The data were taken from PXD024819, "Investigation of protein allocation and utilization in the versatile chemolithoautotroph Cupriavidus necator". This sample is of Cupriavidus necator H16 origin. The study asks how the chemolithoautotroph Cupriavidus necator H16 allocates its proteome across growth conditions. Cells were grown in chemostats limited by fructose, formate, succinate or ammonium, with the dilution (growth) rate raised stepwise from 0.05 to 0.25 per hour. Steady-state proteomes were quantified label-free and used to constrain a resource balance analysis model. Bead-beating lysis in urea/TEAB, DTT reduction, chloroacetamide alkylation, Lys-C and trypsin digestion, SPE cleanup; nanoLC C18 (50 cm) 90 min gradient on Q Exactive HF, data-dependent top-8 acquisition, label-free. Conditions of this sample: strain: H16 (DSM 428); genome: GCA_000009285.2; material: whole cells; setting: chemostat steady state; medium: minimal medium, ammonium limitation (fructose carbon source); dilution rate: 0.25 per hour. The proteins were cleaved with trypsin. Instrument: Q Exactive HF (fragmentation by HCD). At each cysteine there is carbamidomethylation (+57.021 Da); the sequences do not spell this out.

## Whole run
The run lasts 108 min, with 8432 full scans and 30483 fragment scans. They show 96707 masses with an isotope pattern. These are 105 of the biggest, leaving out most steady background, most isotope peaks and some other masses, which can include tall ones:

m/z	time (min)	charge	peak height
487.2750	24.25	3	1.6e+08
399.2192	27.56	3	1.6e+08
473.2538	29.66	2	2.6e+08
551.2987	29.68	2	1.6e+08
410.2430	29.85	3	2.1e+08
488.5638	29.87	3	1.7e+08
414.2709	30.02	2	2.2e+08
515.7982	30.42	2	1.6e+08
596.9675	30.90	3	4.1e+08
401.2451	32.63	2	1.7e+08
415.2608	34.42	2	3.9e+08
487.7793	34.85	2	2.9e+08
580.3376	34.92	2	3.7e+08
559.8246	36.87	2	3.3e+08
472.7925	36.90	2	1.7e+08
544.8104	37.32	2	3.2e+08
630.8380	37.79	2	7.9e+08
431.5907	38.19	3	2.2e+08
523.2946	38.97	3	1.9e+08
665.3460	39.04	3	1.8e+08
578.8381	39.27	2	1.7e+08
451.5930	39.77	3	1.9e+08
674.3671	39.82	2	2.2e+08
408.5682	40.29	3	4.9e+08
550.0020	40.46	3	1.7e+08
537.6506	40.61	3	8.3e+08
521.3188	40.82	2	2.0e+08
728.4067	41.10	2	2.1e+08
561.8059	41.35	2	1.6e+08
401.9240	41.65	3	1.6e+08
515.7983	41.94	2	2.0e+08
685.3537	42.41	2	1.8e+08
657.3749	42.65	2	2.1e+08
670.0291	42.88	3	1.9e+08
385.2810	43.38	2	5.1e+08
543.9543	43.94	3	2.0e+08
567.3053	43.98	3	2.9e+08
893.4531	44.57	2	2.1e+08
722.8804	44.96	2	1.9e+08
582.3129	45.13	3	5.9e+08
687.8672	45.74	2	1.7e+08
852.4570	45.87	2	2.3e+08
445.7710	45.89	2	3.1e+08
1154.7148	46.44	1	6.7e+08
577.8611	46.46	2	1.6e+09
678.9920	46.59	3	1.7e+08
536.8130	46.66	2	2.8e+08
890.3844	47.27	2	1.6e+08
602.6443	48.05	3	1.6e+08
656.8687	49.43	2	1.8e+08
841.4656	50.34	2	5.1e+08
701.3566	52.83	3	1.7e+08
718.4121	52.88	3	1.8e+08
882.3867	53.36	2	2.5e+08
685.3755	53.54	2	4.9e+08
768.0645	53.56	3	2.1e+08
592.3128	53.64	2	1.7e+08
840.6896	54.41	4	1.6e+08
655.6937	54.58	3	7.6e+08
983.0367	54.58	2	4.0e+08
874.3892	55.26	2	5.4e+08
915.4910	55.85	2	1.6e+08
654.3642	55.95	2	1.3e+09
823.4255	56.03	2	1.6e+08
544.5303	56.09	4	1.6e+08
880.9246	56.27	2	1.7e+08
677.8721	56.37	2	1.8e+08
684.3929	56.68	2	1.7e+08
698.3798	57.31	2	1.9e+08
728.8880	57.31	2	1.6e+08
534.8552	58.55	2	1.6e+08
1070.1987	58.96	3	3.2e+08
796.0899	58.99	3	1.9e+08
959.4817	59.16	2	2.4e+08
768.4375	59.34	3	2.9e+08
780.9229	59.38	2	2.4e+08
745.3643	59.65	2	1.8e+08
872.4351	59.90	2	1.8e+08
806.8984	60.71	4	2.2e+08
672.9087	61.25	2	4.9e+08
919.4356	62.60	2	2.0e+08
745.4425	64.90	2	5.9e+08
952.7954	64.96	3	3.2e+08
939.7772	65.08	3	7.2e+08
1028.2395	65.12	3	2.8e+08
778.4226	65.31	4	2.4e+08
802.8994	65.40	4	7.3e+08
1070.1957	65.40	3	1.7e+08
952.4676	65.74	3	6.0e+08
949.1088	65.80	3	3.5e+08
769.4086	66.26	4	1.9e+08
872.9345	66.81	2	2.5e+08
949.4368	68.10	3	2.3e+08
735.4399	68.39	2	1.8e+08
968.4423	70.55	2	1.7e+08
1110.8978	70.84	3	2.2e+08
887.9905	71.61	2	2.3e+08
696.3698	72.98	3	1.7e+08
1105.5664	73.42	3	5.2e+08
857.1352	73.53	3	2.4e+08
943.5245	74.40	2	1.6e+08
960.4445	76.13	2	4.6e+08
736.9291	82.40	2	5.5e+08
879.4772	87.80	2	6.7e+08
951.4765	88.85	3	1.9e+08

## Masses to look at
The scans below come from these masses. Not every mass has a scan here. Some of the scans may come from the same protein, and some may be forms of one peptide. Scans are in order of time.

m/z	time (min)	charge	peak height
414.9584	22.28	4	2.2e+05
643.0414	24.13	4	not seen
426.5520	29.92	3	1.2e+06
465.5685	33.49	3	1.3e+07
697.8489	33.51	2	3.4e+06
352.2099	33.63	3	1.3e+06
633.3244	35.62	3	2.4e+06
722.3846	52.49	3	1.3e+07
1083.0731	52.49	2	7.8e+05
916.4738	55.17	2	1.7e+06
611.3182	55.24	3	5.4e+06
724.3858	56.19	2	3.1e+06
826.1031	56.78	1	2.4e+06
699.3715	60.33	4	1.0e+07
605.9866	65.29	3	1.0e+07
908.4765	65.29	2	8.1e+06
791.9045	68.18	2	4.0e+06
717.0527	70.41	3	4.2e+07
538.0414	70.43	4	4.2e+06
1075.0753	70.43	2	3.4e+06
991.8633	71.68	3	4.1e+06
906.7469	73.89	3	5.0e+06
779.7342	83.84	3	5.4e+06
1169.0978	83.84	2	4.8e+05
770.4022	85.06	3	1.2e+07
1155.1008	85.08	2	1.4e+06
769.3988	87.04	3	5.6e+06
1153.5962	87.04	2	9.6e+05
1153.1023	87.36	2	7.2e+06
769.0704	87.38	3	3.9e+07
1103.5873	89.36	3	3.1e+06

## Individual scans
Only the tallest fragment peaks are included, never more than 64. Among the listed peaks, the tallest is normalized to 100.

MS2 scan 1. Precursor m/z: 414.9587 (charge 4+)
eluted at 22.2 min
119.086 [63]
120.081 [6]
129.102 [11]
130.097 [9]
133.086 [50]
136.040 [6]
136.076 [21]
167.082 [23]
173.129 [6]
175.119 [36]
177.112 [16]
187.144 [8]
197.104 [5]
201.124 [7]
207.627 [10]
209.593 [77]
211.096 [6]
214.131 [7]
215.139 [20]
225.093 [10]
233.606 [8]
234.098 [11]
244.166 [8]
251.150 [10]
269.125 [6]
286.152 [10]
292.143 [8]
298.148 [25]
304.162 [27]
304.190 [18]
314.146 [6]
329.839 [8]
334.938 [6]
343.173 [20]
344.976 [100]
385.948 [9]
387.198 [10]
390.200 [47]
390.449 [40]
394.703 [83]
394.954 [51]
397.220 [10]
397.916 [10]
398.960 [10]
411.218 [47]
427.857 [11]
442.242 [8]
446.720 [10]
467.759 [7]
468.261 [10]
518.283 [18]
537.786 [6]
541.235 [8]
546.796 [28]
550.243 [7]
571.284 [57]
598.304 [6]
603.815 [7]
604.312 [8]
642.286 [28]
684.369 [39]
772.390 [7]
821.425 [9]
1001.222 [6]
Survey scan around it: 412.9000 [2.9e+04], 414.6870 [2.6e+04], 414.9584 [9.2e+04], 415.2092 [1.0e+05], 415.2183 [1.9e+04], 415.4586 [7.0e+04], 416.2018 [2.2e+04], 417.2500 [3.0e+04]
Fragment ions: -
Rank 1: no confident match

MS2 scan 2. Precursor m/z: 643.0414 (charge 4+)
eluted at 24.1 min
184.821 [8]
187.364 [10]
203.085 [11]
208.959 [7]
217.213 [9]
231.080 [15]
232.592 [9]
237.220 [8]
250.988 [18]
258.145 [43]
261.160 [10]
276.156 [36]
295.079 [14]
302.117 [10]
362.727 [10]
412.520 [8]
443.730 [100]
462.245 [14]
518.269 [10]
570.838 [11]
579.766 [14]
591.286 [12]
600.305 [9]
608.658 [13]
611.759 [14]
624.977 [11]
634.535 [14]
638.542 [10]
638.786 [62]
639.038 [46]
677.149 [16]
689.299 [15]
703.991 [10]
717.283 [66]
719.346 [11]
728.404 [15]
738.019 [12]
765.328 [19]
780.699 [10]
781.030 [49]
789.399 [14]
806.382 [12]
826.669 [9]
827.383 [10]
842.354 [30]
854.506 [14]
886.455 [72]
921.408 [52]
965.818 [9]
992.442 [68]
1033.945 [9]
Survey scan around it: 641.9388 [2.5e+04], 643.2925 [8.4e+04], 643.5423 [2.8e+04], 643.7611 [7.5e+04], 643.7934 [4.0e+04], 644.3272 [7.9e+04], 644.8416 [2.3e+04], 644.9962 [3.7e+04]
Fragment ions: y2-H2O (258.145); y2 (276.156); y8++ (443.730); precursor-H2O++++ (638.542); precursor-NH3++++ (638.786); precursor-NH3++++ isotope (639.038); b18+++ (689.299); b12++ (717.283); y13++ (719.346); y20+++ (780.699); y7 (789.399); y15++ (827.383); b14++ (842.354); y8 (886.455)
Rank 1: DNETYRHTDDGEIHPGEVVEEK (confidence 90%)

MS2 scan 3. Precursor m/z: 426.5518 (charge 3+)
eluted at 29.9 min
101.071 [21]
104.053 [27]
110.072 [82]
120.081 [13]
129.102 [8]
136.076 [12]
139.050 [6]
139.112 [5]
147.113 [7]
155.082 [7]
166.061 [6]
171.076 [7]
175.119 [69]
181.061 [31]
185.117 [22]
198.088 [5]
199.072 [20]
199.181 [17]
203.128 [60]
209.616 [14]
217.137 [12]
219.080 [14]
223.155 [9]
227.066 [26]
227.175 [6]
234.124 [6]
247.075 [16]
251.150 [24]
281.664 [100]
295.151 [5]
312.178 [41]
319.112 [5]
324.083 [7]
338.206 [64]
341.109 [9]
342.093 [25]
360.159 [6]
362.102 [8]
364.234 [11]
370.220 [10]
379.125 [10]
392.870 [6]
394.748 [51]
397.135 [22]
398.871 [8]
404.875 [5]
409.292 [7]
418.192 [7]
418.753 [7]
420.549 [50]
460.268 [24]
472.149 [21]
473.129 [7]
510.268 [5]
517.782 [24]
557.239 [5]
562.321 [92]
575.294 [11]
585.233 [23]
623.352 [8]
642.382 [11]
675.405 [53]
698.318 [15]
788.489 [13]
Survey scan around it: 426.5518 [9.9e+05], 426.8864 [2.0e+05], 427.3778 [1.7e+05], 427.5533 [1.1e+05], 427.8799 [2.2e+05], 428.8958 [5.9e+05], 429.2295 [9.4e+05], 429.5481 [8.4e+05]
Fragment ions: -
Rank 1: not identified

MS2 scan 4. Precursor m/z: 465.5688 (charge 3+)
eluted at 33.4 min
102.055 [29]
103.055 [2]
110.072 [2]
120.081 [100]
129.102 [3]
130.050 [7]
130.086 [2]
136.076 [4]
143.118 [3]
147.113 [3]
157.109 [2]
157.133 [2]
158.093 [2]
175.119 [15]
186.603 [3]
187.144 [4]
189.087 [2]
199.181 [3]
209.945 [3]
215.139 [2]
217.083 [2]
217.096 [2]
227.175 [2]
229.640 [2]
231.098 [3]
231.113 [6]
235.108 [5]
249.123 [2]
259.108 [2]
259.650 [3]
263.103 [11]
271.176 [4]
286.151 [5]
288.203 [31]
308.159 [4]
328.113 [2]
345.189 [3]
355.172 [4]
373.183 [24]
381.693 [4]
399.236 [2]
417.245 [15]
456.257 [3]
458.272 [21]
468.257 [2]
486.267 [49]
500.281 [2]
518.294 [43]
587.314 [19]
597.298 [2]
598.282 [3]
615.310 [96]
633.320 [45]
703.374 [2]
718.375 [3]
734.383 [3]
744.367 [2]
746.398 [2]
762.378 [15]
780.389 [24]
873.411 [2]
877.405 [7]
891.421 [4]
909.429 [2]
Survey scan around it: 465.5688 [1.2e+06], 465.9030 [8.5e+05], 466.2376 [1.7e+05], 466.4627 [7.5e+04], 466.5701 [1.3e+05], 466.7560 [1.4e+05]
Fragment ions: immonium E (102.055); immonium F (120.081); y1-H2O (157.109); y1-NH3 (158.093); y1 (175.119); internal ES-CO (189.087); internal ES (217.083); internal TE (231.098); internal FD-CO (235.108); y4++ (259.650); internal FD (263.103); y2-NH3 (271.176); b2 (286.151); y2 (288.203); b5++ (308.159); a3 (345.189); b3-H2O (355.172); b3 (373.183); b6++ (381.693); y3-H2O (399.236); y3 (417.245); a4 (458.272); b4-H2O (468.257); b4 (486.267); y4-H2O (500.281); y4 (518.294); a5 (587.314); b5-H2O (597.298); b5-NH3 (598.282); b5 (615.310); y5 (633.320); a6 (734.383); b6-H2O (744.367); b6 (762.378); y6 (780.389); b7 (877.405); y7-H2O (891.421); y7 (909.429)
Rank 1: RESLEFDTEIR (confidence 99%)

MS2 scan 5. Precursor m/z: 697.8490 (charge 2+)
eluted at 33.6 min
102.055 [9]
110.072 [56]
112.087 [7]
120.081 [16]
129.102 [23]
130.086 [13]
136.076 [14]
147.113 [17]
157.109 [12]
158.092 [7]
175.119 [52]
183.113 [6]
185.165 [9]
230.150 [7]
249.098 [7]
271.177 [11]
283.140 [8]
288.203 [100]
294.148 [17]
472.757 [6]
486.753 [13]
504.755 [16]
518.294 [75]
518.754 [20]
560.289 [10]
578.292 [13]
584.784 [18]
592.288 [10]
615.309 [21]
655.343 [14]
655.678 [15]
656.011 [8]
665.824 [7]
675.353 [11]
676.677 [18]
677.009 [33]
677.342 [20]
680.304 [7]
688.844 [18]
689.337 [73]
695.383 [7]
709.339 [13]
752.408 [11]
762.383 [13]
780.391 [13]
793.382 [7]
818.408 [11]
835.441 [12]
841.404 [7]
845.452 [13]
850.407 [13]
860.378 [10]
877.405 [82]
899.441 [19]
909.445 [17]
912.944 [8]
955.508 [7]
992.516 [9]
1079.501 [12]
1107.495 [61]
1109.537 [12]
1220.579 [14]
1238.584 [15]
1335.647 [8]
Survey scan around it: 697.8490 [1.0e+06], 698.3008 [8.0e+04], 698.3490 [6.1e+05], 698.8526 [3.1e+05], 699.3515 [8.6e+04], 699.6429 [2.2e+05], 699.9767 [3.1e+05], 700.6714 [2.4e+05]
The same neutral mass as scan 4, in a different charge state and at about the same time. Shared peaks include that scan's b5, b6, b7, y1, y2, y4 and y6.
Fragment ions: immonium E (102.055); immonium R-NH3 (112.087); immonium F (120.081); y1-H2O (157.109); y1-NH3 (158.092); y1 (175.119); y2-NH3 (271.177); y2 (288.203); y4 (518.294); b5 (615.309); precursor-H2O++ (688.844); precursor-NH3++ (689.337); b6 (762.383); y6 (780.391); b7-NH3 (860.378); b7 (877.405); a9 (1079.501); b9 (1107.495); y9 (1109.537); b10 (1220.579); y10 (1238.584)
Rank 1: RESLEFDTEIR (confidence 99%)

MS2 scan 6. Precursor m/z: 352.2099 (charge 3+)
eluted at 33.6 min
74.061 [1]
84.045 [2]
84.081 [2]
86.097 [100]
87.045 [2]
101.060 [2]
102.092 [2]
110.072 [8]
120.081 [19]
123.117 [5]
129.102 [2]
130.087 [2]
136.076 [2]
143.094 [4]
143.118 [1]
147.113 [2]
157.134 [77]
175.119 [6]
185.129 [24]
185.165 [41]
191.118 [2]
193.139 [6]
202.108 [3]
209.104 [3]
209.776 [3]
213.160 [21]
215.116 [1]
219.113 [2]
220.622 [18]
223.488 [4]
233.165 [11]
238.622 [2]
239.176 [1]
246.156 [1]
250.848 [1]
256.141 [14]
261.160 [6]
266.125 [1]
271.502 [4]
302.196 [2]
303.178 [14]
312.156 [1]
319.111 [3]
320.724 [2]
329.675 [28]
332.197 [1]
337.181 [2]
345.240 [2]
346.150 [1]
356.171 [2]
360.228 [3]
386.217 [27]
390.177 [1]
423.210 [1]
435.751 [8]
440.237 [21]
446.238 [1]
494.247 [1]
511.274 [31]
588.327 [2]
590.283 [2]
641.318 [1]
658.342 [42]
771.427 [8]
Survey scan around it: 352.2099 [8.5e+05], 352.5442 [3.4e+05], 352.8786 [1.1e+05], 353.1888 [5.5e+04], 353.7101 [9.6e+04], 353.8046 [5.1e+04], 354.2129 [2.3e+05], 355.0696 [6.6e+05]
Fragment ions: immonium L/I (86.097); immonium H (110.072); immonium F (120.081); a2 (157.134); y1 (175.119); b2 (185.129); internal LV-CO (185.165); internal FA-CO (191.118); internal AH (209.104); internal LV (213.160); internal FA (219.113); y4++ (220.622); internal LF-CO (233.165); y2 (246.156); y5++ (256.141); internal LF (261.160); internal AHG (266.125); y3 (303.178); y6++ (329.675); internal LFA (332.197); internal FAH (356.171); internal VLF (360.228); y7++ (386.217); y4-NH3 (423.210); y8++ (435.751); y4 (440.237); y5-NH3 (494.247); y5 (511.274); y6-NH3 (641.318); y6 (658.342); y7 (771.427)
Rank 1: ALVLFAHGAR (confidence 99%)

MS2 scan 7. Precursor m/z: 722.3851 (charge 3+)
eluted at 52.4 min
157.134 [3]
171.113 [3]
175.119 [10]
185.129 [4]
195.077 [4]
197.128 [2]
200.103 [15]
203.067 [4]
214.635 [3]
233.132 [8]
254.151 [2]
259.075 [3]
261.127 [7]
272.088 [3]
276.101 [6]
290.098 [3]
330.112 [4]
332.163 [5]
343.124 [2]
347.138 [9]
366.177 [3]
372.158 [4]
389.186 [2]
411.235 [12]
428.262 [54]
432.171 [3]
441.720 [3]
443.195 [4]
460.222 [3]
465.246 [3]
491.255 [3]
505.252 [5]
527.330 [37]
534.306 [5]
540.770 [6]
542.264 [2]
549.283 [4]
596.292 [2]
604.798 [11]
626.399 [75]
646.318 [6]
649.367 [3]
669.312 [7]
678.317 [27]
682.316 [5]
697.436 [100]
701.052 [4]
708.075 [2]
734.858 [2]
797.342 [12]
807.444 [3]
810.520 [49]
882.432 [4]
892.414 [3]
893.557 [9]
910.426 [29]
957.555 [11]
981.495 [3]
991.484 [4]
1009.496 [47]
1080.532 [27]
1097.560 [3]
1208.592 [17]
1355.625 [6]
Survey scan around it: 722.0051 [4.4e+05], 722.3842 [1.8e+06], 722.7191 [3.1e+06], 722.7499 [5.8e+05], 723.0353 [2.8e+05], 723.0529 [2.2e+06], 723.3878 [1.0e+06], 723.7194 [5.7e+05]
Fragment ions: internal AL-CO (157.134); internal VA (171.113); y1 (175.119); internal AL (185.129); internal VP (197.128); internal AQ (200.103); b2 (203.067); y4++ (214.635); internal M(+15.99)L-CO (233.132); internal VPG (254.151); internal M(+15.99)L (261.127); b3-H2O (272.088); internal QM(+15.99) (276.101); b3 (290.098); internal M(+15.99)LA (332.163); b4-H2O (343.124); internal AQM(+15.99) (347.138); internal LHD (366.177); internal QM(+15.99)L (389.186); y4-NH3 (411.235); y4 (428.262); b5 (432.171); internal AQM(+15.99)L (460.222); internal HDLV (465.246); b10++ (505.252); y5 (527.330); b11++ (540.770); b12++ (604.798); y6 (626.399); b13-H2O++ (669.312); b13++ (678.317); b7 (682.316); y7 (697.436); precursor-CH4SO+++ (701.052); b14++ (734.858); b8 (797.342); y8 (810.520); a9 (882.432); b9-H2O (892.414); y9-CH4SO (893.557); b9 (910.426); y9 (957.555); a10 (981.495); b10-H2O (991.484); b10 (1009.496); b11 (1080.532); b12 (1208.592); b13 (1355.625)
Rank 1: SDSAALHDLVAQM(+15.99)LAVVPGVR (confidence 99%)

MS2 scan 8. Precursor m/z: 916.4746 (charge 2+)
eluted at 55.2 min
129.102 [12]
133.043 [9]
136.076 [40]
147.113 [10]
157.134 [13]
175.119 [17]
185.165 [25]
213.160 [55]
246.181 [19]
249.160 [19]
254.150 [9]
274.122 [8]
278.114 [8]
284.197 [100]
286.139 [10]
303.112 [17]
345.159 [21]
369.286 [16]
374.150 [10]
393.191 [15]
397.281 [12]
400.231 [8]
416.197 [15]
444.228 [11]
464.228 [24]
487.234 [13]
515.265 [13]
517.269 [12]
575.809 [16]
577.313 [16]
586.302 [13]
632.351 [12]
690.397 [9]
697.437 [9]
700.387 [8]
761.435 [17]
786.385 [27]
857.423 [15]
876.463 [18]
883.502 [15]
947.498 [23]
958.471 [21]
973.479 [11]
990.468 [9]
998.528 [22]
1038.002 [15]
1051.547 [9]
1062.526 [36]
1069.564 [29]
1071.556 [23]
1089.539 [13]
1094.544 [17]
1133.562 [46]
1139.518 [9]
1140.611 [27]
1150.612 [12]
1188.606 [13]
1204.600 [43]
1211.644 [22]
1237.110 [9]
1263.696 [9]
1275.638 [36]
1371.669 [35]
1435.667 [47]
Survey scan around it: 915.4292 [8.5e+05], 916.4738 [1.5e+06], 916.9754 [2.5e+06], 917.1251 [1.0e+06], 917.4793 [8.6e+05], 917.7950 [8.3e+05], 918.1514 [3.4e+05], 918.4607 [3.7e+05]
Fragment ions: immonium C(cam) (133.043); y1 (175.119); a2 (185.165); b2 (213.160); internal IC (274.122); b3 (284.197); internal CAA (303.112); internal AIC (345.159); a4 (369.286); internal CAAA (374.150); y3 (393.191); b4 (397.281); y4-CH4SO (400.231); internal AICA (416.197); internal VAIC (444.228); y4 (464.228); y5 (577.313); y6 (690.397); y7-CH4SO (697.437); y7 (761.435); y8 (876.463); y9-CH4SO (883.502); y9 (947.498); y10-CH4SO (998.528); y10 (1062.526); y11-CH4SO (1069.564); y11 (1133.562); y12 (1204.600); y13-CH4SO (1211.644); y13 (1275.638); y14-CH4SO (1371.669); y14 (1435.667)
Rank 1: LVAICAAADADALLAAM(+15.99)R (confidence 99%)

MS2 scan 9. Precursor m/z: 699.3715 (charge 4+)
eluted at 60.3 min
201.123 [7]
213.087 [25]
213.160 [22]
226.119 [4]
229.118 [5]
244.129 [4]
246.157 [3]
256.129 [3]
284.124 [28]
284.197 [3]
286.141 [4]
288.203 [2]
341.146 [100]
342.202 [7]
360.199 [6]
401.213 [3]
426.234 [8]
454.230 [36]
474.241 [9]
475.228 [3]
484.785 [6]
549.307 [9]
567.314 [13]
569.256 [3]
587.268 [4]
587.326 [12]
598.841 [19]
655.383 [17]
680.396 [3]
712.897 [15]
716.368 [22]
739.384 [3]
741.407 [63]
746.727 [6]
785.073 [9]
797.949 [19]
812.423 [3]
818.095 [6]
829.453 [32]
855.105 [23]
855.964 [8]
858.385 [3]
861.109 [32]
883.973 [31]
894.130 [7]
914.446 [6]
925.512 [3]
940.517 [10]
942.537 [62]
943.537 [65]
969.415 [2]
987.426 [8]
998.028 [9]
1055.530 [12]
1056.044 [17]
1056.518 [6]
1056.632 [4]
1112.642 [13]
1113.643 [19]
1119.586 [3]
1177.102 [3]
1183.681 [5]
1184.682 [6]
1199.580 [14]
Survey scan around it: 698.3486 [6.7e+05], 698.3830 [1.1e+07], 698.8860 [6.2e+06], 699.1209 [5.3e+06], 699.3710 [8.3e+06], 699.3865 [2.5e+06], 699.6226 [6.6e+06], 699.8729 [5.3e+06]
Fragment ions: b2 (213.160); internal LVA (284.197); internal DLG (286.141); b3 (342.202); y3 (401.213); y8++ (484.785); y9++ (549.307); y10++ (598.841); y11++ (655.383); y12++ (712.897); y6-NH3 (739.384); y13++ (741.407); y20+++ (746.727); y21+++ (785.073); y14++ (797.949); y22+++ (818.095); y23+++ (861.109); y16++ (883.973); y24+++ (894.130); b8 (914.446); y17++ (940.517); y18++ (998.028); y20++ (1119.586); y21++ (1177.102); b11 (1199.580)
Rank 1: LVEVDKDDLGDLGDIVELVAQRPER selected as M+1 (confidence 99%)

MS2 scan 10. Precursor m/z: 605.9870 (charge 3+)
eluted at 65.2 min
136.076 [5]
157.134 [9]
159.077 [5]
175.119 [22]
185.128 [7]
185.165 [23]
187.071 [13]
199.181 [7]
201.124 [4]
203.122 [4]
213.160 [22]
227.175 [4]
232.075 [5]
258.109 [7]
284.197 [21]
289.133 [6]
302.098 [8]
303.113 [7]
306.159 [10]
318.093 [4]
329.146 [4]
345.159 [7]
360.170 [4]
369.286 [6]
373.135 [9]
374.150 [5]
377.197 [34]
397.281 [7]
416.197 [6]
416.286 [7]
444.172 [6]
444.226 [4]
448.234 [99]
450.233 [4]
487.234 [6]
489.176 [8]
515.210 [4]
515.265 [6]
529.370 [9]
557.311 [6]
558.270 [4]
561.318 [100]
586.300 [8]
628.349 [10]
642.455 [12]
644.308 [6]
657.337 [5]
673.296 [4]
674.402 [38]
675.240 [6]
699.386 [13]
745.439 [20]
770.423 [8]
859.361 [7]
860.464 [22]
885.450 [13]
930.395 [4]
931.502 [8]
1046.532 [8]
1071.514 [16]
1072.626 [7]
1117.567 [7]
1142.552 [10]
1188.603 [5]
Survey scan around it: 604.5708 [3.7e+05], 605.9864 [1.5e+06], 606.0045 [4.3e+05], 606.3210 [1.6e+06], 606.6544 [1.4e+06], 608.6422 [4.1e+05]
Relative to scan 8, the neutral mass is about 16.00 Da lighter. Shared peaks include that scan's b2, b3, b4 and y1. Moved by the same mass: that scan's y3 to 377.197, y4 to 448.234, y5 to 561.318, y6 to 674.402, y7 to 745.439.
Fragment ions: internal AI-CO (157.134); internal AD-CO (159.077); y1 (175.119); internal AI (185.128); a2 (185.165); internal AD (187.071); internal LL-CO (199.181); b2 (213.160); internal LL (227.175); internal CA (232.075); internal AAD (258.109); b3 (284.197); y2-NH3 (289.133); internal DAD (302.098); internal CAA (303.113); y2 (306.159); internal AAAD (329.146); internal AIC (345.159); y3-NH3 (360.170); a4 (369.286); internal ADAD (373.135); internal CAAA (374.150); y3 (377.197); b4 (397.281); internal AICA (416.197); internal VAIC (444.226); y4 (448.234); b5 (557.311); y5 (561.318); b6 (628.349); y6 (674.402); b7 (699.386); y7 (745.439); b8 (770.423); y8 (860.464); b9 (885.450); y9 (931.502); y10 (1046.532); b11 (1071.514); y11 (1117.567); b12 (1142.552); y12 (1188.603)
Rank 1: LVAICAAADADALLAAMR (confidence 99%)
Another precursor seems to contribute: VMDAGGLVSDDIIIGLVK (3+), giving y4 (416.286); y5 (529.370); y6 (642.455); b7 (644.308); y10 (1072.626)

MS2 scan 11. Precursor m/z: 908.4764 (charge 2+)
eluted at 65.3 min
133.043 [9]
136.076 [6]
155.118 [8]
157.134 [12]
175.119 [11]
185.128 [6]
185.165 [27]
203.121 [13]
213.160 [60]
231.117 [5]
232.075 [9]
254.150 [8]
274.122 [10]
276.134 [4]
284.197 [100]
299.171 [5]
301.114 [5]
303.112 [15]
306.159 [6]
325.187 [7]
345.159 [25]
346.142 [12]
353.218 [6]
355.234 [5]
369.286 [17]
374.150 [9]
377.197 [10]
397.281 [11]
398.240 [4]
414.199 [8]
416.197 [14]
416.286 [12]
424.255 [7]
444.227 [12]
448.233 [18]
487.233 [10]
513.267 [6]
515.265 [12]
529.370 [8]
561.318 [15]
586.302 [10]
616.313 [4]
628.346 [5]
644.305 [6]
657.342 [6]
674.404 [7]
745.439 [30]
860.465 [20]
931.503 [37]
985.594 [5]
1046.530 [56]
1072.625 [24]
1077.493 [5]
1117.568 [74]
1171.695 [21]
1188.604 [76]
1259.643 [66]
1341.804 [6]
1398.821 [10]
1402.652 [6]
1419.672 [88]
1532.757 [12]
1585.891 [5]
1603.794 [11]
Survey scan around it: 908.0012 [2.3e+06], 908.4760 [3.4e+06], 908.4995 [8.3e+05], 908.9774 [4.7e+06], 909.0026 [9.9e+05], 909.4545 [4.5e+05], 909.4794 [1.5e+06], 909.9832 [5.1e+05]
Same neutral mass as scan 10, at another charge and at about the same time. The peaks in common include scan 10's y5, y6, y7, y8, y9, y10, y11 and y12.
Fragment ions: immonium C(cam) (133.043); internal AI-CO (157.134); y1 (175.119); internal AI (185.128); a2 (185.165); b2 (213.160); internal CA (232.075); internal IC (274.122); b3 (284.197); internal CAA (303.112); y2 (306.159); internal AIC (345.159); a4 (369.286); internal CAAA (374.150); y3 (377.197); b4 (397.281); internal AICA (416.197); internal VAIC (444.227); y4 (448.233); y5 (561.318); b6 (628.346); y6 (674.404); y7 (745.439); y8 (860.465); y9 (931.503); y10 (1046.530); y11 (1117.568); y12 (1188.604); y13 (1259.643); y14-NH3 (1402.652); y14 (1419.672); y15 (1532.757); y16 (1603.794)
Rank 1: LVAICAAADADALLAAMR (confidence 99%)

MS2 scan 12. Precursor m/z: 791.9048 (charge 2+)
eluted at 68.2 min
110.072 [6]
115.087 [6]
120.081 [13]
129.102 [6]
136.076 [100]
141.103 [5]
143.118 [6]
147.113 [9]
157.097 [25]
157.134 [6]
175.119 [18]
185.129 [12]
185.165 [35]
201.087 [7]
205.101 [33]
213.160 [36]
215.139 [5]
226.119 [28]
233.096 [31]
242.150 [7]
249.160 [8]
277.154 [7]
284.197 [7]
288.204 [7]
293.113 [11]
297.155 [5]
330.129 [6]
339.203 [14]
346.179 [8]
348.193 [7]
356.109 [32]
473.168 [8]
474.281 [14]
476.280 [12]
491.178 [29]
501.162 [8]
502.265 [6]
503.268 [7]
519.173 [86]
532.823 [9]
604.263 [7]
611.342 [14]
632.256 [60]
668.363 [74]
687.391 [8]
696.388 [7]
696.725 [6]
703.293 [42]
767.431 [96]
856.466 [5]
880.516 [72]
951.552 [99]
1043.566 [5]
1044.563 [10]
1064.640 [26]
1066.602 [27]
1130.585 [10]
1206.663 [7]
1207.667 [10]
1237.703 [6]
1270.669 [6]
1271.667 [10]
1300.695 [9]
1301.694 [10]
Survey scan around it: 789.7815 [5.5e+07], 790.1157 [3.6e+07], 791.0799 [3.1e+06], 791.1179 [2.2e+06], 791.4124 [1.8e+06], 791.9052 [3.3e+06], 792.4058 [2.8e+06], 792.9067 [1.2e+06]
Fragment ions: immonium H (110.072); internal VG-CO (129.102); immonium Y (136.076); internal VG (157.097); internal LA-CO (157.134); y1 (175.119); internal LA (185.129); internal IV-CO (185.165); internal IV (213.160); internal YL-CO (249.160); internal YL (277.154); internal AIV (284.197); y2 (288.204); internal EY (293.113); internal YLA (348.193); b3 (356.109); y3 (474.281); y8++ (476.280); a4 (491.178); b4-H2O (501.162); b4 (519.173); y9++ (532.823); a5 (604.263); y4 (611.342); b5 (632.256); y5 (668.363); b6 (703.293); y6 (767.431); y7 (880.516); y8 (951.552); y9 (1064.640)
Rank 1: (-17.03)-QDEYLAIVGHWLR (confidence 99%)

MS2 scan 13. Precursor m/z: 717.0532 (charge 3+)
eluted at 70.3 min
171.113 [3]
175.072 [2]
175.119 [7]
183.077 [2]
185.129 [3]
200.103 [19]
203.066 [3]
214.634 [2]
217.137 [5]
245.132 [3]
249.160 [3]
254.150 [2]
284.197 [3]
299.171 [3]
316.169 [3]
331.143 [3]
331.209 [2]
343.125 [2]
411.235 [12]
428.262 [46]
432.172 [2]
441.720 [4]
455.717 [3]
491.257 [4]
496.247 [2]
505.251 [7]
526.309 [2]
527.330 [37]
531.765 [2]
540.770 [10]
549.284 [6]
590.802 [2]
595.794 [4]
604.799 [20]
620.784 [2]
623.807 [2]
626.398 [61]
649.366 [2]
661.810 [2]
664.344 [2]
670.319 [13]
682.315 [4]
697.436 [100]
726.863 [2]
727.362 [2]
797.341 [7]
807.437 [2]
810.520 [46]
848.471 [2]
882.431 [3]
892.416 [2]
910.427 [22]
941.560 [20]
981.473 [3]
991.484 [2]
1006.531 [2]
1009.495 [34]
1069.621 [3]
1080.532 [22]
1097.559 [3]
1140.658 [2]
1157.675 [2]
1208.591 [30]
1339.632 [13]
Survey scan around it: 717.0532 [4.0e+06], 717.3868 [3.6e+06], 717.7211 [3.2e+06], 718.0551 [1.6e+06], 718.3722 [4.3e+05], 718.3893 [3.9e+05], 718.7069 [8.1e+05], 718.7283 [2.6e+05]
Relative to scan 7, the neutral mass is about 16.00 Da lighter. Shared peaks include that scan's b12++, y1, y4, y4++, y5, y6, y7 and y8. Shifted by that mass, divided by the ion's charge: scan 7's b13 to 1339.632, b13++ to 670.319, b14++ to 726.863, y9 to 941.560.
Fragment ions: internal VA (171.113); a2 (175.072); y1 (175.119); internal AL (185.129); internal AQ (200.103); b2 (203.066); y4++ (214.634); internal ML-CO (217.137); internal ML (245.132); internal VPG (254.150); internal LVA (284.197); internal VAQ (299.171); internal MLA (316.169); internal AQM (331.143); y3 (331.209); b4-H2O (343.125); y4-NH3 (411.235); y4 (428.262); b5 (432.172); b9++ (455.717); b10-H2O++ (496.247); b10++ (505.251); y5 (527.330); b11-H2O++ (531.765); b11++ (540.770); b12-H2O++ (595.794); b12++ (604.799); y6 (626.398); b13-NH3++ (661.810); b13++ (670.319); b7 (682.315); y7 (697.436); b14++ (726.863); b14++ isotope (727.362); b8 (797.341); y8 (810.520); a9 (882.431); b9-H2O (892.416); b9 (910.427); y9 (941.560); b10-H2O (991.484); b10 (1009.495); y10 (1069.621); b11 (1080.532); y11 (1140.658); b12 (1208.591); b13 (1339.632)
Rank 1: SDSAALHDLVAQMLAVVPGVR (confidence 99%)

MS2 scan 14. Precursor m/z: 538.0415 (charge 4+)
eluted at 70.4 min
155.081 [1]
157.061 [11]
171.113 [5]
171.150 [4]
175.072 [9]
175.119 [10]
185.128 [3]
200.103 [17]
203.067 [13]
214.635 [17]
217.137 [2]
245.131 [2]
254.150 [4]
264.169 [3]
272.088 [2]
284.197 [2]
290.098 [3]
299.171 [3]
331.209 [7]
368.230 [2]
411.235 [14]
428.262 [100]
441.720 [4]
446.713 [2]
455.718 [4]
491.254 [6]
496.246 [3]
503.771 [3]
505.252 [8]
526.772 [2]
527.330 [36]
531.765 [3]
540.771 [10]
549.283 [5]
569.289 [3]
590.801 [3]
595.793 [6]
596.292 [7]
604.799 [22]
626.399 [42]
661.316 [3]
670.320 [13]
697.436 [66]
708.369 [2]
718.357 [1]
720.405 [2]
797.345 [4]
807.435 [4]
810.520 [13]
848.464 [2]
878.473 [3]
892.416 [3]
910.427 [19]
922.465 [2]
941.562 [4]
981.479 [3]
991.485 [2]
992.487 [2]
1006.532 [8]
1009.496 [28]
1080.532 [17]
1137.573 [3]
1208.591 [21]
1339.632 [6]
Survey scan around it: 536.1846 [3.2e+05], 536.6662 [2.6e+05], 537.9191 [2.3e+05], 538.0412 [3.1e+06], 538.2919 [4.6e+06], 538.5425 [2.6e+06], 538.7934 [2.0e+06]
The same neutral mass as scan 13, in a different charge state and at about the same time. Recurring here: scan 13's y3, y4, y4++, y5, y6, y7, y8 and y9.
Fragment ions: internal PG (155.081); internal VA (171.113); a2 (175.072); y1 (175.119); internal AL (185.128); internal AQ (200.103); b2 (203.067); y4++ (214.635); internal ML-CO (217.137); internal ML (245.131); internal VPG (254.150); y5++ (264.169); b3-H2O (272.088); internal LVA (284.197); b3 (290.098); internal VAQ (299.171); y3 (331.209); y4-NH3 (411.235); y4 (428.262); b9-H2O++ (446.713); b9++ (455.718); b10-H2O++ (496.246); b10++ (505.252); y5 (527.330); b11-H2O++ (531.765); b11++ (540.771); b12-H2O++ (595.793); b12-NH3++ (596.292); b12++ (604.799); y6 (626.399); b13-H2O++ (661.316); b13++ (670.320); y7 (697.436); b8 (797.345); y8 (810.520); b9-H2O (892.416); b9 (910.427); y9 (941.562); b10-H2O (991.485); b10-H2O isotope (992.487); b10 (1009.496); b11 (1080.532); b12 (1208.591); b13 (1339.632)
Rank 1: SDSAALHDLVAQMLAVVPGVR (confidence 99%)

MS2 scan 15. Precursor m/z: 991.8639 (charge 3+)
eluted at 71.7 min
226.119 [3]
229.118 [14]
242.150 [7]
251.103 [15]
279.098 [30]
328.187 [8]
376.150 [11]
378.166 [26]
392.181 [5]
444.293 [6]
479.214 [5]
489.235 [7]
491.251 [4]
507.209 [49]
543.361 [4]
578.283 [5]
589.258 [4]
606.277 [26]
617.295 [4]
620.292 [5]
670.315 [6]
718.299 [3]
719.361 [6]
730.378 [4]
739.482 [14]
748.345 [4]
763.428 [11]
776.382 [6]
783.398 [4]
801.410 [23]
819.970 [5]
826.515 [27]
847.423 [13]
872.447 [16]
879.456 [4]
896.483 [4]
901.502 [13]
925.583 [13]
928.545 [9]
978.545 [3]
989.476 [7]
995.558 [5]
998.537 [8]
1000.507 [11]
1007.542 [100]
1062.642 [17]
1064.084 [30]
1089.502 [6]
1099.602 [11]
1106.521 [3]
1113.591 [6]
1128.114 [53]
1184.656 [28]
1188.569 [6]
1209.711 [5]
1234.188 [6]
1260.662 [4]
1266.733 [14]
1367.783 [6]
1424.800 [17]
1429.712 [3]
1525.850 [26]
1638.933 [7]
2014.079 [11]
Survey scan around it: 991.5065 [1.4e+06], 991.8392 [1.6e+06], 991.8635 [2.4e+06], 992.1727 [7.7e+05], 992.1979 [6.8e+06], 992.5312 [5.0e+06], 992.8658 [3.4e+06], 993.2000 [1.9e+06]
Fragment ions: internal VE (229.118); internal LGA (242.150); a2 (251.103); b2 (279.098); internal VEV (328.187); internal PDY (376.150); b3 (378.166); internal YVE (392.181); y4 (444.293); a4 (479.214); internal LPDY (489.235); internal YVEV (491.251); b4 (507.209); y5 (543.361); a5 (578.283); b5 (606.277); b6 (719.361); y7 (739.482); y15++ (763.428); b7 (776.382); y16++ (819.970); y8 (826.515); b8 (847.423); y17++ (901.502); y9 (925.583); y19-H2O++ (998.537); y19++ (1007.542); y10 (1062.642); y20++ (1064.084); y21++ (1099.602); y22++ (1128.114); y23++ (1184.656); y11 (1209.711); y24++ (1234.188); y12 (1266.733); y13 (1367.783); y14 (1424.800); y15 (1525.850); y16 (1638.933); y19 (2014.079)
Rank 1: DYVEVLGALPDYITGTGFHVSPVVGLVR (confidence 99%)

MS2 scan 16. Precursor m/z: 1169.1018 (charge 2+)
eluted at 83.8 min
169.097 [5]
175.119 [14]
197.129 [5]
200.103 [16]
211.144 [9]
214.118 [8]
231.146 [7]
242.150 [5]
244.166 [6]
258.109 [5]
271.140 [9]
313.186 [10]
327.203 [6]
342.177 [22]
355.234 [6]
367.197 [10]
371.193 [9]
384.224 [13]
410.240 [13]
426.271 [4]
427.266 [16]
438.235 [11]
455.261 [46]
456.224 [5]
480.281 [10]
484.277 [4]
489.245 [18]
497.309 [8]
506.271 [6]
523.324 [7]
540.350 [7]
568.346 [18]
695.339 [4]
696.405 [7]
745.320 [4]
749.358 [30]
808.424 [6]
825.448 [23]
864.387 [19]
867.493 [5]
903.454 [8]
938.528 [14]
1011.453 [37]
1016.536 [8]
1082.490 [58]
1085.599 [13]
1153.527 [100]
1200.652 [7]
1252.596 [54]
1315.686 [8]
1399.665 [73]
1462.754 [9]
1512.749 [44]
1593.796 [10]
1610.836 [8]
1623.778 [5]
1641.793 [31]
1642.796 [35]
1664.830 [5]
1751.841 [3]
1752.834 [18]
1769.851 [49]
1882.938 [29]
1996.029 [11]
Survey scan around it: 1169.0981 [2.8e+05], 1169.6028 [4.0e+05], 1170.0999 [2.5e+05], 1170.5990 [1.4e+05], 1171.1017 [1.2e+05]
Fragment ions: y1 (175.119); internal AQ (200.103); b3 (214.118); internal QL (242.150); internal QE (258.109); internal AAQ (271.140); internal AQL (313.186); b4 (342.177); internal QLI (355.234); internal IQE (371.193); internal AAQL (384.224); internal AQLI (426.271); a5 (427.266); b5-NH3 (438.235); b5 (455.261); internal LIQE (484.277); y3-NH3 (489.245); y3 (506.271); a6 (540.350); b6 (568.346); b7 (696.405); y5 (749.358); b8-NH3 (808.424); b8 (825.448); y6 (864.387); b9 (938.528); y7 (1011.453); y8 (1082.490); b10 (1085.599); y9 (1153.527); y10 (1252.596); y11 (1399.665); y12 (1512.749); y13-H2O (1623.778); y13 (1641.793); y13 isotope (1642.796); y14-H2O (1751.841); y14-NH3 (1752.834); y14 (1769.851); y15 (1882.938); y16 (1996.029)
Rank 1: AAAQLIQELFVAAFDNEW(+31.99)LR (confidence 90%)

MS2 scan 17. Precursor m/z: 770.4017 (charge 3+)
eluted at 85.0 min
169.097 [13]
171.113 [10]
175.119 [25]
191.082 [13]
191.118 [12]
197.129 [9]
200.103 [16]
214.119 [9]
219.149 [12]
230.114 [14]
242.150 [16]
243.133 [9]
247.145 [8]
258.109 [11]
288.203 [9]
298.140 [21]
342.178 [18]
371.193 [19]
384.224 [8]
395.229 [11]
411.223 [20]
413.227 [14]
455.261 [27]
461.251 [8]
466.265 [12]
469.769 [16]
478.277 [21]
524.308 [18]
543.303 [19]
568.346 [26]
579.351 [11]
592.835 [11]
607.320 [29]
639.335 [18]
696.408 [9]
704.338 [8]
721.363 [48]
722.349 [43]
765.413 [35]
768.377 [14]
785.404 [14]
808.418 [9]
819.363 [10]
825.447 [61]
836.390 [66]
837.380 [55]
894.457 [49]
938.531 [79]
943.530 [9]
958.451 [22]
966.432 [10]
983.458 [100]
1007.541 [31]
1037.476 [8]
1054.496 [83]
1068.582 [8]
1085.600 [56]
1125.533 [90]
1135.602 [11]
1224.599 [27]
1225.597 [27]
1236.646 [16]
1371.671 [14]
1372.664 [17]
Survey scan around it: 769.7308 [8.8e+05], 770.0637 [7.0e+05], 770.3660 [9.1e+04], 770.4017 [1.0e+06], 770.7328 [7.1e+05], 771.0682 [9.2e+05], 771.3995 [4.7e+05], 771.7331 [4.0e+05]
Against scan 16, this peptide measures about 28.01 Da lighter. Recurring here: that scan's b4, b5, b6, b7, b8, b9, b10 and y1. Moved by the same mass: that scan's y3 to 478.277, y5 to 721.363, y6 to 836.390, y7 to 983.458, y8 to 1054.496.
Fragment ions: internal VA (171.113); y1 (175.119); internal AQ (200.103); b3 (214.119); internal FV-CO (219.149); internal QE-CO (230.114); internal QL (242.150); internal EL (243.133); internal FV (247.145); internal QE (258.109); y2 (288.203); b4 (342.178); internal IQE (371.193); internal AAQL (384.224); b5 (455.261); y3-NH3 (461.251); y3 (478.277); b6 (568.346); y4 (607.320); b7 (696.408); y5-NH3 (704.338); y5 (721.363); b8-NH3 (808.418); y6-NH3 (819.363); b8 (825.447); y6 (836.390); b9 (938.531); y7-NH3 (966.432); y7 (983.458); y8-NH3 (1037.476); y8 (1054.496); b10-NH3 (1068.582); b10 (1085.600); y9 (1125.533); y10 (1224.599); y10 isotope (1225.597); y11 (1371.671); y11 isotope (1372.664)
Rank 1: AAAQLIQELFVAAFDNEW(+3.99)LR (confidence 90%)

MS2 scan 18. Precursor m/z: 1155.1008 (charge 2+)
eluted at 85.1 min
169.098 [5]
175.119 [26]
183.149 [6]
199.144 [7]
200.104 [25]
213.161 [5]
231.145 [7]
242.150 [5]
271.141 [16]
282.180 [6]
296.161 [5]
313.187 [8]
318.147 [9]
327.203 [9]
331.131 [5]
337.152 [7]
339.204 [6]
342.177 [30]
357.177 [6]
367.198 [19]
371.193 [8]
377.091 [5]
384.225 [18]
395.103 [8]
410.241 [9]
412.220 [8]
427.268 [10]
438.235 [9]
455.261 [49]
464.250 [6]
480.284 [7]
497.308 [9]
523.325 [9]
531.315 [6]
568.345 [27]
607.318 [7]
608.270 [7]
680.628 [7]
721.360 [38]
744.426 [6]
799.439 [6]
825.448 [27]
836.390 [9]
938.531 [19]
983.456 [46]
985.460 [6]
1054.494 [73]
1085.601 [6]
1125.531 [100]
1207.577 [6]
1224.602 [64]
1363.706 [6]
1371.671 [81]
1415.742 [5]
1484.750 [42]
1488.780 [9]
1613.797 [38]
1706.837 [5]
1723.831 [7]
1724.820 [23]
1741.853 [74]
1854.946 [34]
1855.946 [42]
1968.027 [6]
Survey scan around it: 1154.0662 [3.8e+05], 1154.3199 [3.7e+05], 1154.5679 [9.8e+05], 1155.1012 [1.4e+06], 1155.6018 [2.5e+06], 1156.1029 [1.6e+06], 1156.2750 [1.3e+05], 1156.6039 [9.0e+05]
Same neutral mass as scan 17, at another charge and at about the same time. Recurring here: scan 17's y4, y5, y6, y7, y8, y9, y10 and y11.
Fragment ions: y1 (175.119); internal AQ (200.104); internal QL (242.150); internal AAQ (271.141); internal AQL (313.187); b4 (342.177); internal IQE (371.193); internal AAQL (384.225); a5 (427.268); b5-NH3 (438.235); b5 (455.261); b6 (568.345); y4 (607.318); y5 (721.360); b8 (825.448); y6 (836.390); b9 (938.531); y7 (983.456); y8 (1054.494); b10 (1085.601); y9 (1125.531); y10-NH3 (1207.577); y10 (1224.602); y11 (1371.671); y12 (1484.750); y13 (1613.797); y14-H2O (1723.831); y14-NH3 (1724.820); y14 (1741.853); y15 (1854.946); y15 isotope (1855.946); y16 (1968.027)
Rank 1: AAAQLIQELFVAAFDNEW(+3.99)LR (confidence 85%)

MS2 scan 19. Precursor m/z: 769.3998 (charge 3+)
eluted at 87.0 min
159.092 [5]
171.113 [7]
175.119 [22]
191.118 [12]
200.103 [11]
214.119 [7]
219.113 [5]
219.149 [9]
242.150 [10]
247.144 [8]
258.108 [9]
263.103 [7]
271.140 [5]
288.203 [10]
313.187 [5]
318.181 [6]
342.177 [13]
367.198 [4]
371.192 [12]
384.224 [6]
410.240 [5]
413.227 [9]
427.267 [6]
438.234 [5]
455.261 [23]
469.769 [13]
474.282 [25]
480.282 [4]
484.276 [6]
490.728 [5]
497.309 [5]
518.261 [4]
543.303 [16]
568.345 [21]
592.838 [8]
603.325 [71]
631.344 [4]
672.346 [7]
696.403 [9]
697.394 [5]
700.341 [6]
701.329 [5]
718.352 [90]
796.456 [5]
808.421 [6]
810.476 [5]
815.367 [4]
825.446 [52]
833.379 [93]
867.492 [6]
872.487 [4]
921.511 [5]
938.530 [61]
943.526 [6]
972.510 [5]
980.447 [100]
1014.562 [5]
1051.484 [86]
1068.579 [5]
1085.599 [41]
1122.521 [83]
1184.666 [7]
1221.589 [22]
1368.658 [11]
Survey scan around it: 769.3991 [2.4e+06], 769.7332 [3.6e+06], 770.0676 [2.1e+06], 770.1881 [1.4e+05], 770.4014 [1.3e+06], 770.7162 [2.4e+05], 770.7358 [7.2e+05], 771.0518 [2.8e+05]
Relative to scan 17, this peptide measures about 3.01 Da lighter. Recurring here: that scan's b5, b6, b7, b8, b9, b10, y1 and y2. Shifted by that mass: that scan's y5 to 718.352, y6 to 833.379, y7 to 980.447, y8 to 1051.484, y9 to 1122.521.
Fragment ions: immonium W (159.092); internal VA (171.113); y1 (175.119); internal AF-CO (191.118); internal AQ (200.103); b3 (214.119); internal AF (219.113); internal FV-CO (219.149); internal QL (242.150); internal FV (247.144); internal QE (258.108); internal FD (263.103); internal AAQ (271.140); y2 (288.203); internal AQL (313.187); internal FVA (318.181); b4 (342.177); internal IQE (371.192); internal AAQL (384.224); a5 (427.267); b5-NH3 (438.234); b5 (455.261); y3 (474.282); internal LIQE (484.276); y7++ (490.728); internal QELF (518.261); b6 (568.345); y4 (603.325); b7 (696.403); y5-H2O (700.341); y5-NH3 (701.329); y5 (718.352); b8-NH3 (808.421); y6-H2O (815.367); b8 (825.446); y6 (833.379); b9-NH3 (921.511); b9 (938.530); y7 (980.447); y8 (1051.484); b10-NH3 (1068.579); b10 (1085.599); y9 (1122.521); b11 (1184.666); y10 (1221.589); y11 (1368.658)
Rank 1: AAAQLIQELFVAAFDN(+0.98)EWLR (confidence 99%)

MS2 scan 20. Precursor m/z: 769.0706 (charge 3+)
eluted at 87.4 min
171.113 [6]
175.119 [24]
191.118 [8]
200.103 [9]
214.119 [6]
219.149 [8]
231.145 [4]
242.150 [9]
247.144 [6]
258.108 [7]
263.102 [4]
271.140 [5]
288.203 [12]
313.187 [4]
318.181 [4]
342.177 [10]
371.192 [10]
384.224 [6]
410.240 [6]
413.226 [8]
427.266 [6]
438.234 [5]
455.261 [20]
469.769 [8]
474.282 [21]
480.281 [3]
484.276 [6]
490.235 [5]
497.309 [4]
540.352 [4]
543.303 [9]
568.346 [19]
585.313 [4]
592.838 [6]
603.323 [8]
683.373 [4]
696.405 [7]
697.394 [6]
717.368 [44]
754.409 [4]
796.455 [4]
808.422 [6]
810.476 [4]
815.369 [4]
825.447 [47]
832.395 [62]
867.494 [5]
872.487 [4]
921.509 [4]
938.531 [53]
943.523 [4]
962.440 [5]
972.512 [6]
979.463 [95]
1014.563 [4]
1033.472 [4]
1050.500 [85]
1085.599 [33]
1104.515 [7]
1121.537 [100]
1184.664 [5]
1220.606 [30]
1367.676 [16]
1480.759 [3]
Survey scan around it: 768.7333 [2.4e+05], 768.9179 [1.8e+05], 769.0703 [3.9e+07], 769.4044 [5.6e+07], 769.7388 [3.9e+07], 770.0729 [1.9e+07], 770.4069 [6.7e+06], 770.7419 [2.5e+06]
Relative to scan 19, this peptide measures about 0.99 Da lighter. The peaks in common include scan 19's b8, b9, b10, b11, y1, y2, y3 and y4. Shifted by that mass, divided by the ion's charge: scan 19's y5 to 717.368, y6 to 832.395, y7 to 979.463, y7++ to 490.235, y8 to 1050.500.
Fragment ions: internal VA (171.113); y1 (175.119); internal AQ (200.103); b3 (214.119); internal FV-CO (219.149); internal QL (242.150); internal FV (247.144); internal QE (258.108); internal FD (263.102); internal AAQ (271.140); y2 (288.203); internal AQL (313.187); internal FVA (318.181); b4 (342.177); internal IQE (371.192); internal AAQL (384.224); a5 (427.266); b5-NH3 (438.234); b5 (455.261); y3 (474.282); internal LIQE (484.276); y7++ (490.235); a6 (540.352); b6 (568.346); y4-H2O (585.313); y4 (603.323); b7 (696.405); y5 (717.368); b8-NH3 (808.422); y6-NH3 (815.369); b8 (825.447); y6 (832.395); b9-NH3 (921.509); b9 (938.531); y7-NH3 (962.440); y7 (979.463); y8-NH3 (1033.472); y8 (1050.500); b10 (1085.599); y9-NH3 (1104.515); y9 (1121.537); b11 (1184.664); y10 (1220.606); y11 (1367.676); y12 (1480.759)
Rank 1: AAAQLIQELFVAAFDNEWLR (confidence 99%)

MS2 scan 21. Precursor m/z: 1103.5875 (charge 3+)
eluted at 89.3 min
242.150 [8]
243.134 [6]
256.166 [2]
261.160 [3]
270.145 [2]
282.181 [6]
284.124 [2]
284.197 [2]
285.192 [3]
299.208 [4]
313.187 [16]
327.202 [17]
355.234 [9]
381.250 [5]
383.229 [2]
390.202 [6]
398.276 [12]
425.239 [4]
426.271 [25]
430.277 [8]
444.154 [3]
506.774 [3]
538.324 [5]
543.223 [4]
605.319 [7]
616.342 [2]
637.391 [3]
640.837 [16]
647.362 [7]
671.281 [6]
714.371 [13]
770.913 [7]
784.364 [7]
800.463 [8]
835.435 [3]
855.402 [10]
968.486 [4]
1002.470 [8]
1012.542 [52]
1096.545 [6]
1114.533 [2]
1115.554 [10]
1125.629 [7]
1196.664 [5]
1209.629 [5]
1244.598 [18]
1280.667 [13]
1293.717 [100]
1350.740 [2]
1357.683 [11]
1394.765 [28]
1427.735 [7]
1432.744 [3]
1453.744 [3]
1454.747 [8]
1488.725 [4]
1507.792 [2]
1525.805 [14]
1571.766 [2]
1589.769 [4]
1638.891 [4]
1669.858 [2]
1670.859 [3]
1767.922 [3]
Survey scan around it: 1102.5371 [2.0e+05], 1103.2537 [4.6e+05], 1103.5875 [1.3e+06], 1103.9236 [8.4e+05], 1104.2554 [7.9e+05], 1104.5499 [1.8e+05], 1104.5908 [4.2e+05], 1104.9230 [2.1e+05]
Fragment ions: b3 (242.150); internal LE (243.134); internal AAL (256.166); internal FL (261.160); internal TPA (270.145); internal ALP (282.181); internal PDA (284.124); a4 (285.192); b4 (313.187); internal AAAL (327.202); internal TPAL (383.229); internal FLE (390.202); a5 (398.276); b5 (426.271); y4 (430.277); internal PGCE (444.154); y10++ (506.774); internal PGCEV (543.223); y6 (616.342); y13++ (647.362); internal PGCEVQ (671.281); y8 (800.463); b10 (968.486); y10 (1012.542); b11 (1096.545); y11 (1125.629); y12 (1196.664); b12 (1209.629); b13 (1280.667); y13 (1293.717); y14 (1394.765); b14 (1427.735); y27-H2O++ (1432.744); y15-H2O (1507.792); y15 (1525.805); y16 (1638.891); b16 (1669.858); b16 isotope (1670.859); y17 (1767.922)
Rank 1: VAAALPGCEVQLAFLELMTPALPDALADLAAR selected as M+1 (confidence 99%)

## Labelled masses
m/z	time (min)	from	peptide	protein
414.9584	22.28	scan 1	no label	-
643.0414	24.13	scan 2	DNETYRHTDDGEIHPGEVVEEK	ATP-binding protein (Q0K6N5)
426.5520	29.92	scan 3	no label	-
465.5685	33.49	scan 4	RESLEFDTEIR	hypE
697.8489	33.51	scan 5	RESLEFDTEIR	hypE
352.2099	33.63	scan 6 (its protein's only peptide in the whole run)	ALVLFAHGAR	cbiX (rests on one peptide)
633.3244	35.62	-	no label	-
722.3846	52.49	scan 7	SDSAALHDLVAQM(+15.99)LAVVPGVR	hypE
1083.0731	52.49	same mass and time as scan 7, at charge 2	SDSAALHDLVAQM(+15.99)LAVVPGVR	hypE
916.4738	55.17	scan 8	LVAICAAADADALLAAM(+15.99)R	hypE
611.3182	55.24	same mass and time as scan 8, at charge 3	LVAICAAADADALLAAM(+15.99)R	hypE
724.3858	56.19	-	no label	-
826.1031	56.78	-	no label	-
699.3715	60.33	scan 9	LVEVDKDDLGDLGDIVELVAQRPER selected as M+1	ATP-binding protein (Q0K6N5)
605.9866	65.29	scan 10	LVAICAAADADALLAAMR	hypE
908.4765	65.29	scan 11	LVAICAAADADALLAAMR	hypE
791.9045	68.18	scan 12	(-17.03)-QDEYLAIVGHWLR	ATP-binding protein (Q0K6N5)
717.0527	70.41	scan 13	SDSAALHDLVAQMLAVVPGVR	hypE
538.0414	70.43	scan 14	SDSAALHDLVAQMLAVVPGVR	hypE
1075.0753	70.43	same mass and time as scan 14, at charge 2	SDSAALHDLVAQMLAVVPGVR	hypE
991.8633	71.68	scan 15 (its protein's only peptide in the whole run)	DYVEVLGALPDYITGTGFHVSPVVGLVR	CoA pyrophosphatase (Q0KD77) (rests on one peptide)
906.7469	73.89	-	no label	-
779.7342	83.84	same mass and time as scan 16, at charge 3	AAAQLIQELFVAAFDNEW(+31.99)LR	hypE
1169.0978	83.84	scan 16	AAAQLIQELFVAAFDNEW(+31.99)LR	hypE
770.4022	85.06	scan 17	AAAQLIQELFVAAFDNEW(+3.99)LR	hypE
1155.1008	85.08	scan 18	AAAQLIQELFVAAFDNEW(+3.99)LR	hypE
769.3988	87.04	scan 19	AAAQLIQELFVAAFDN(+0.98)EWLR	hypE
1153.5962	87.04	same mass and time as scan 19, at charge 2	AAAQLIQELFVAAFDN(+0.98)EWLR	hypE
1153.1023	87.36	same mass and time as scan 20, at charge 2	AAAQLIQELFVAAFDNEWLR	hypE
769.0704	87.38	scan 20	AAAQLIQELFVAAFDNEWLR	hypE
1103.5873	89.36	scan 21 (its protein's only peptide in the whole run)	VAAALPGCEVQLAFLELMTPALPDALADLAAR selected as M+1	cbiX (rests on one peptide)

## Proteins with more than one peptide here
- Scans 2, 9 and 12: 3 peptides of ATP-binding protein (H16_A3262, Q0K6N5). These scans cover residues 117-141, 194-215 and 233-245 of its 301 residues.
- Scans 4, 5, 7, 8, 10, 11, 13, 14, 16, 17, 18, 19 and 20: 4 peptides of Carbamoyl dehydratase HypE (hypE, P31905). These scans cover residues 30-49, 199-230 and 288-305 of its 351 residues.
- Scans 6 and 21: 2 peptides of Cobalamin biosynthesis CbiX protein (cbiX, Q0K7F2). These scans cover residues 7-16 and 31-62 of its 130 residues.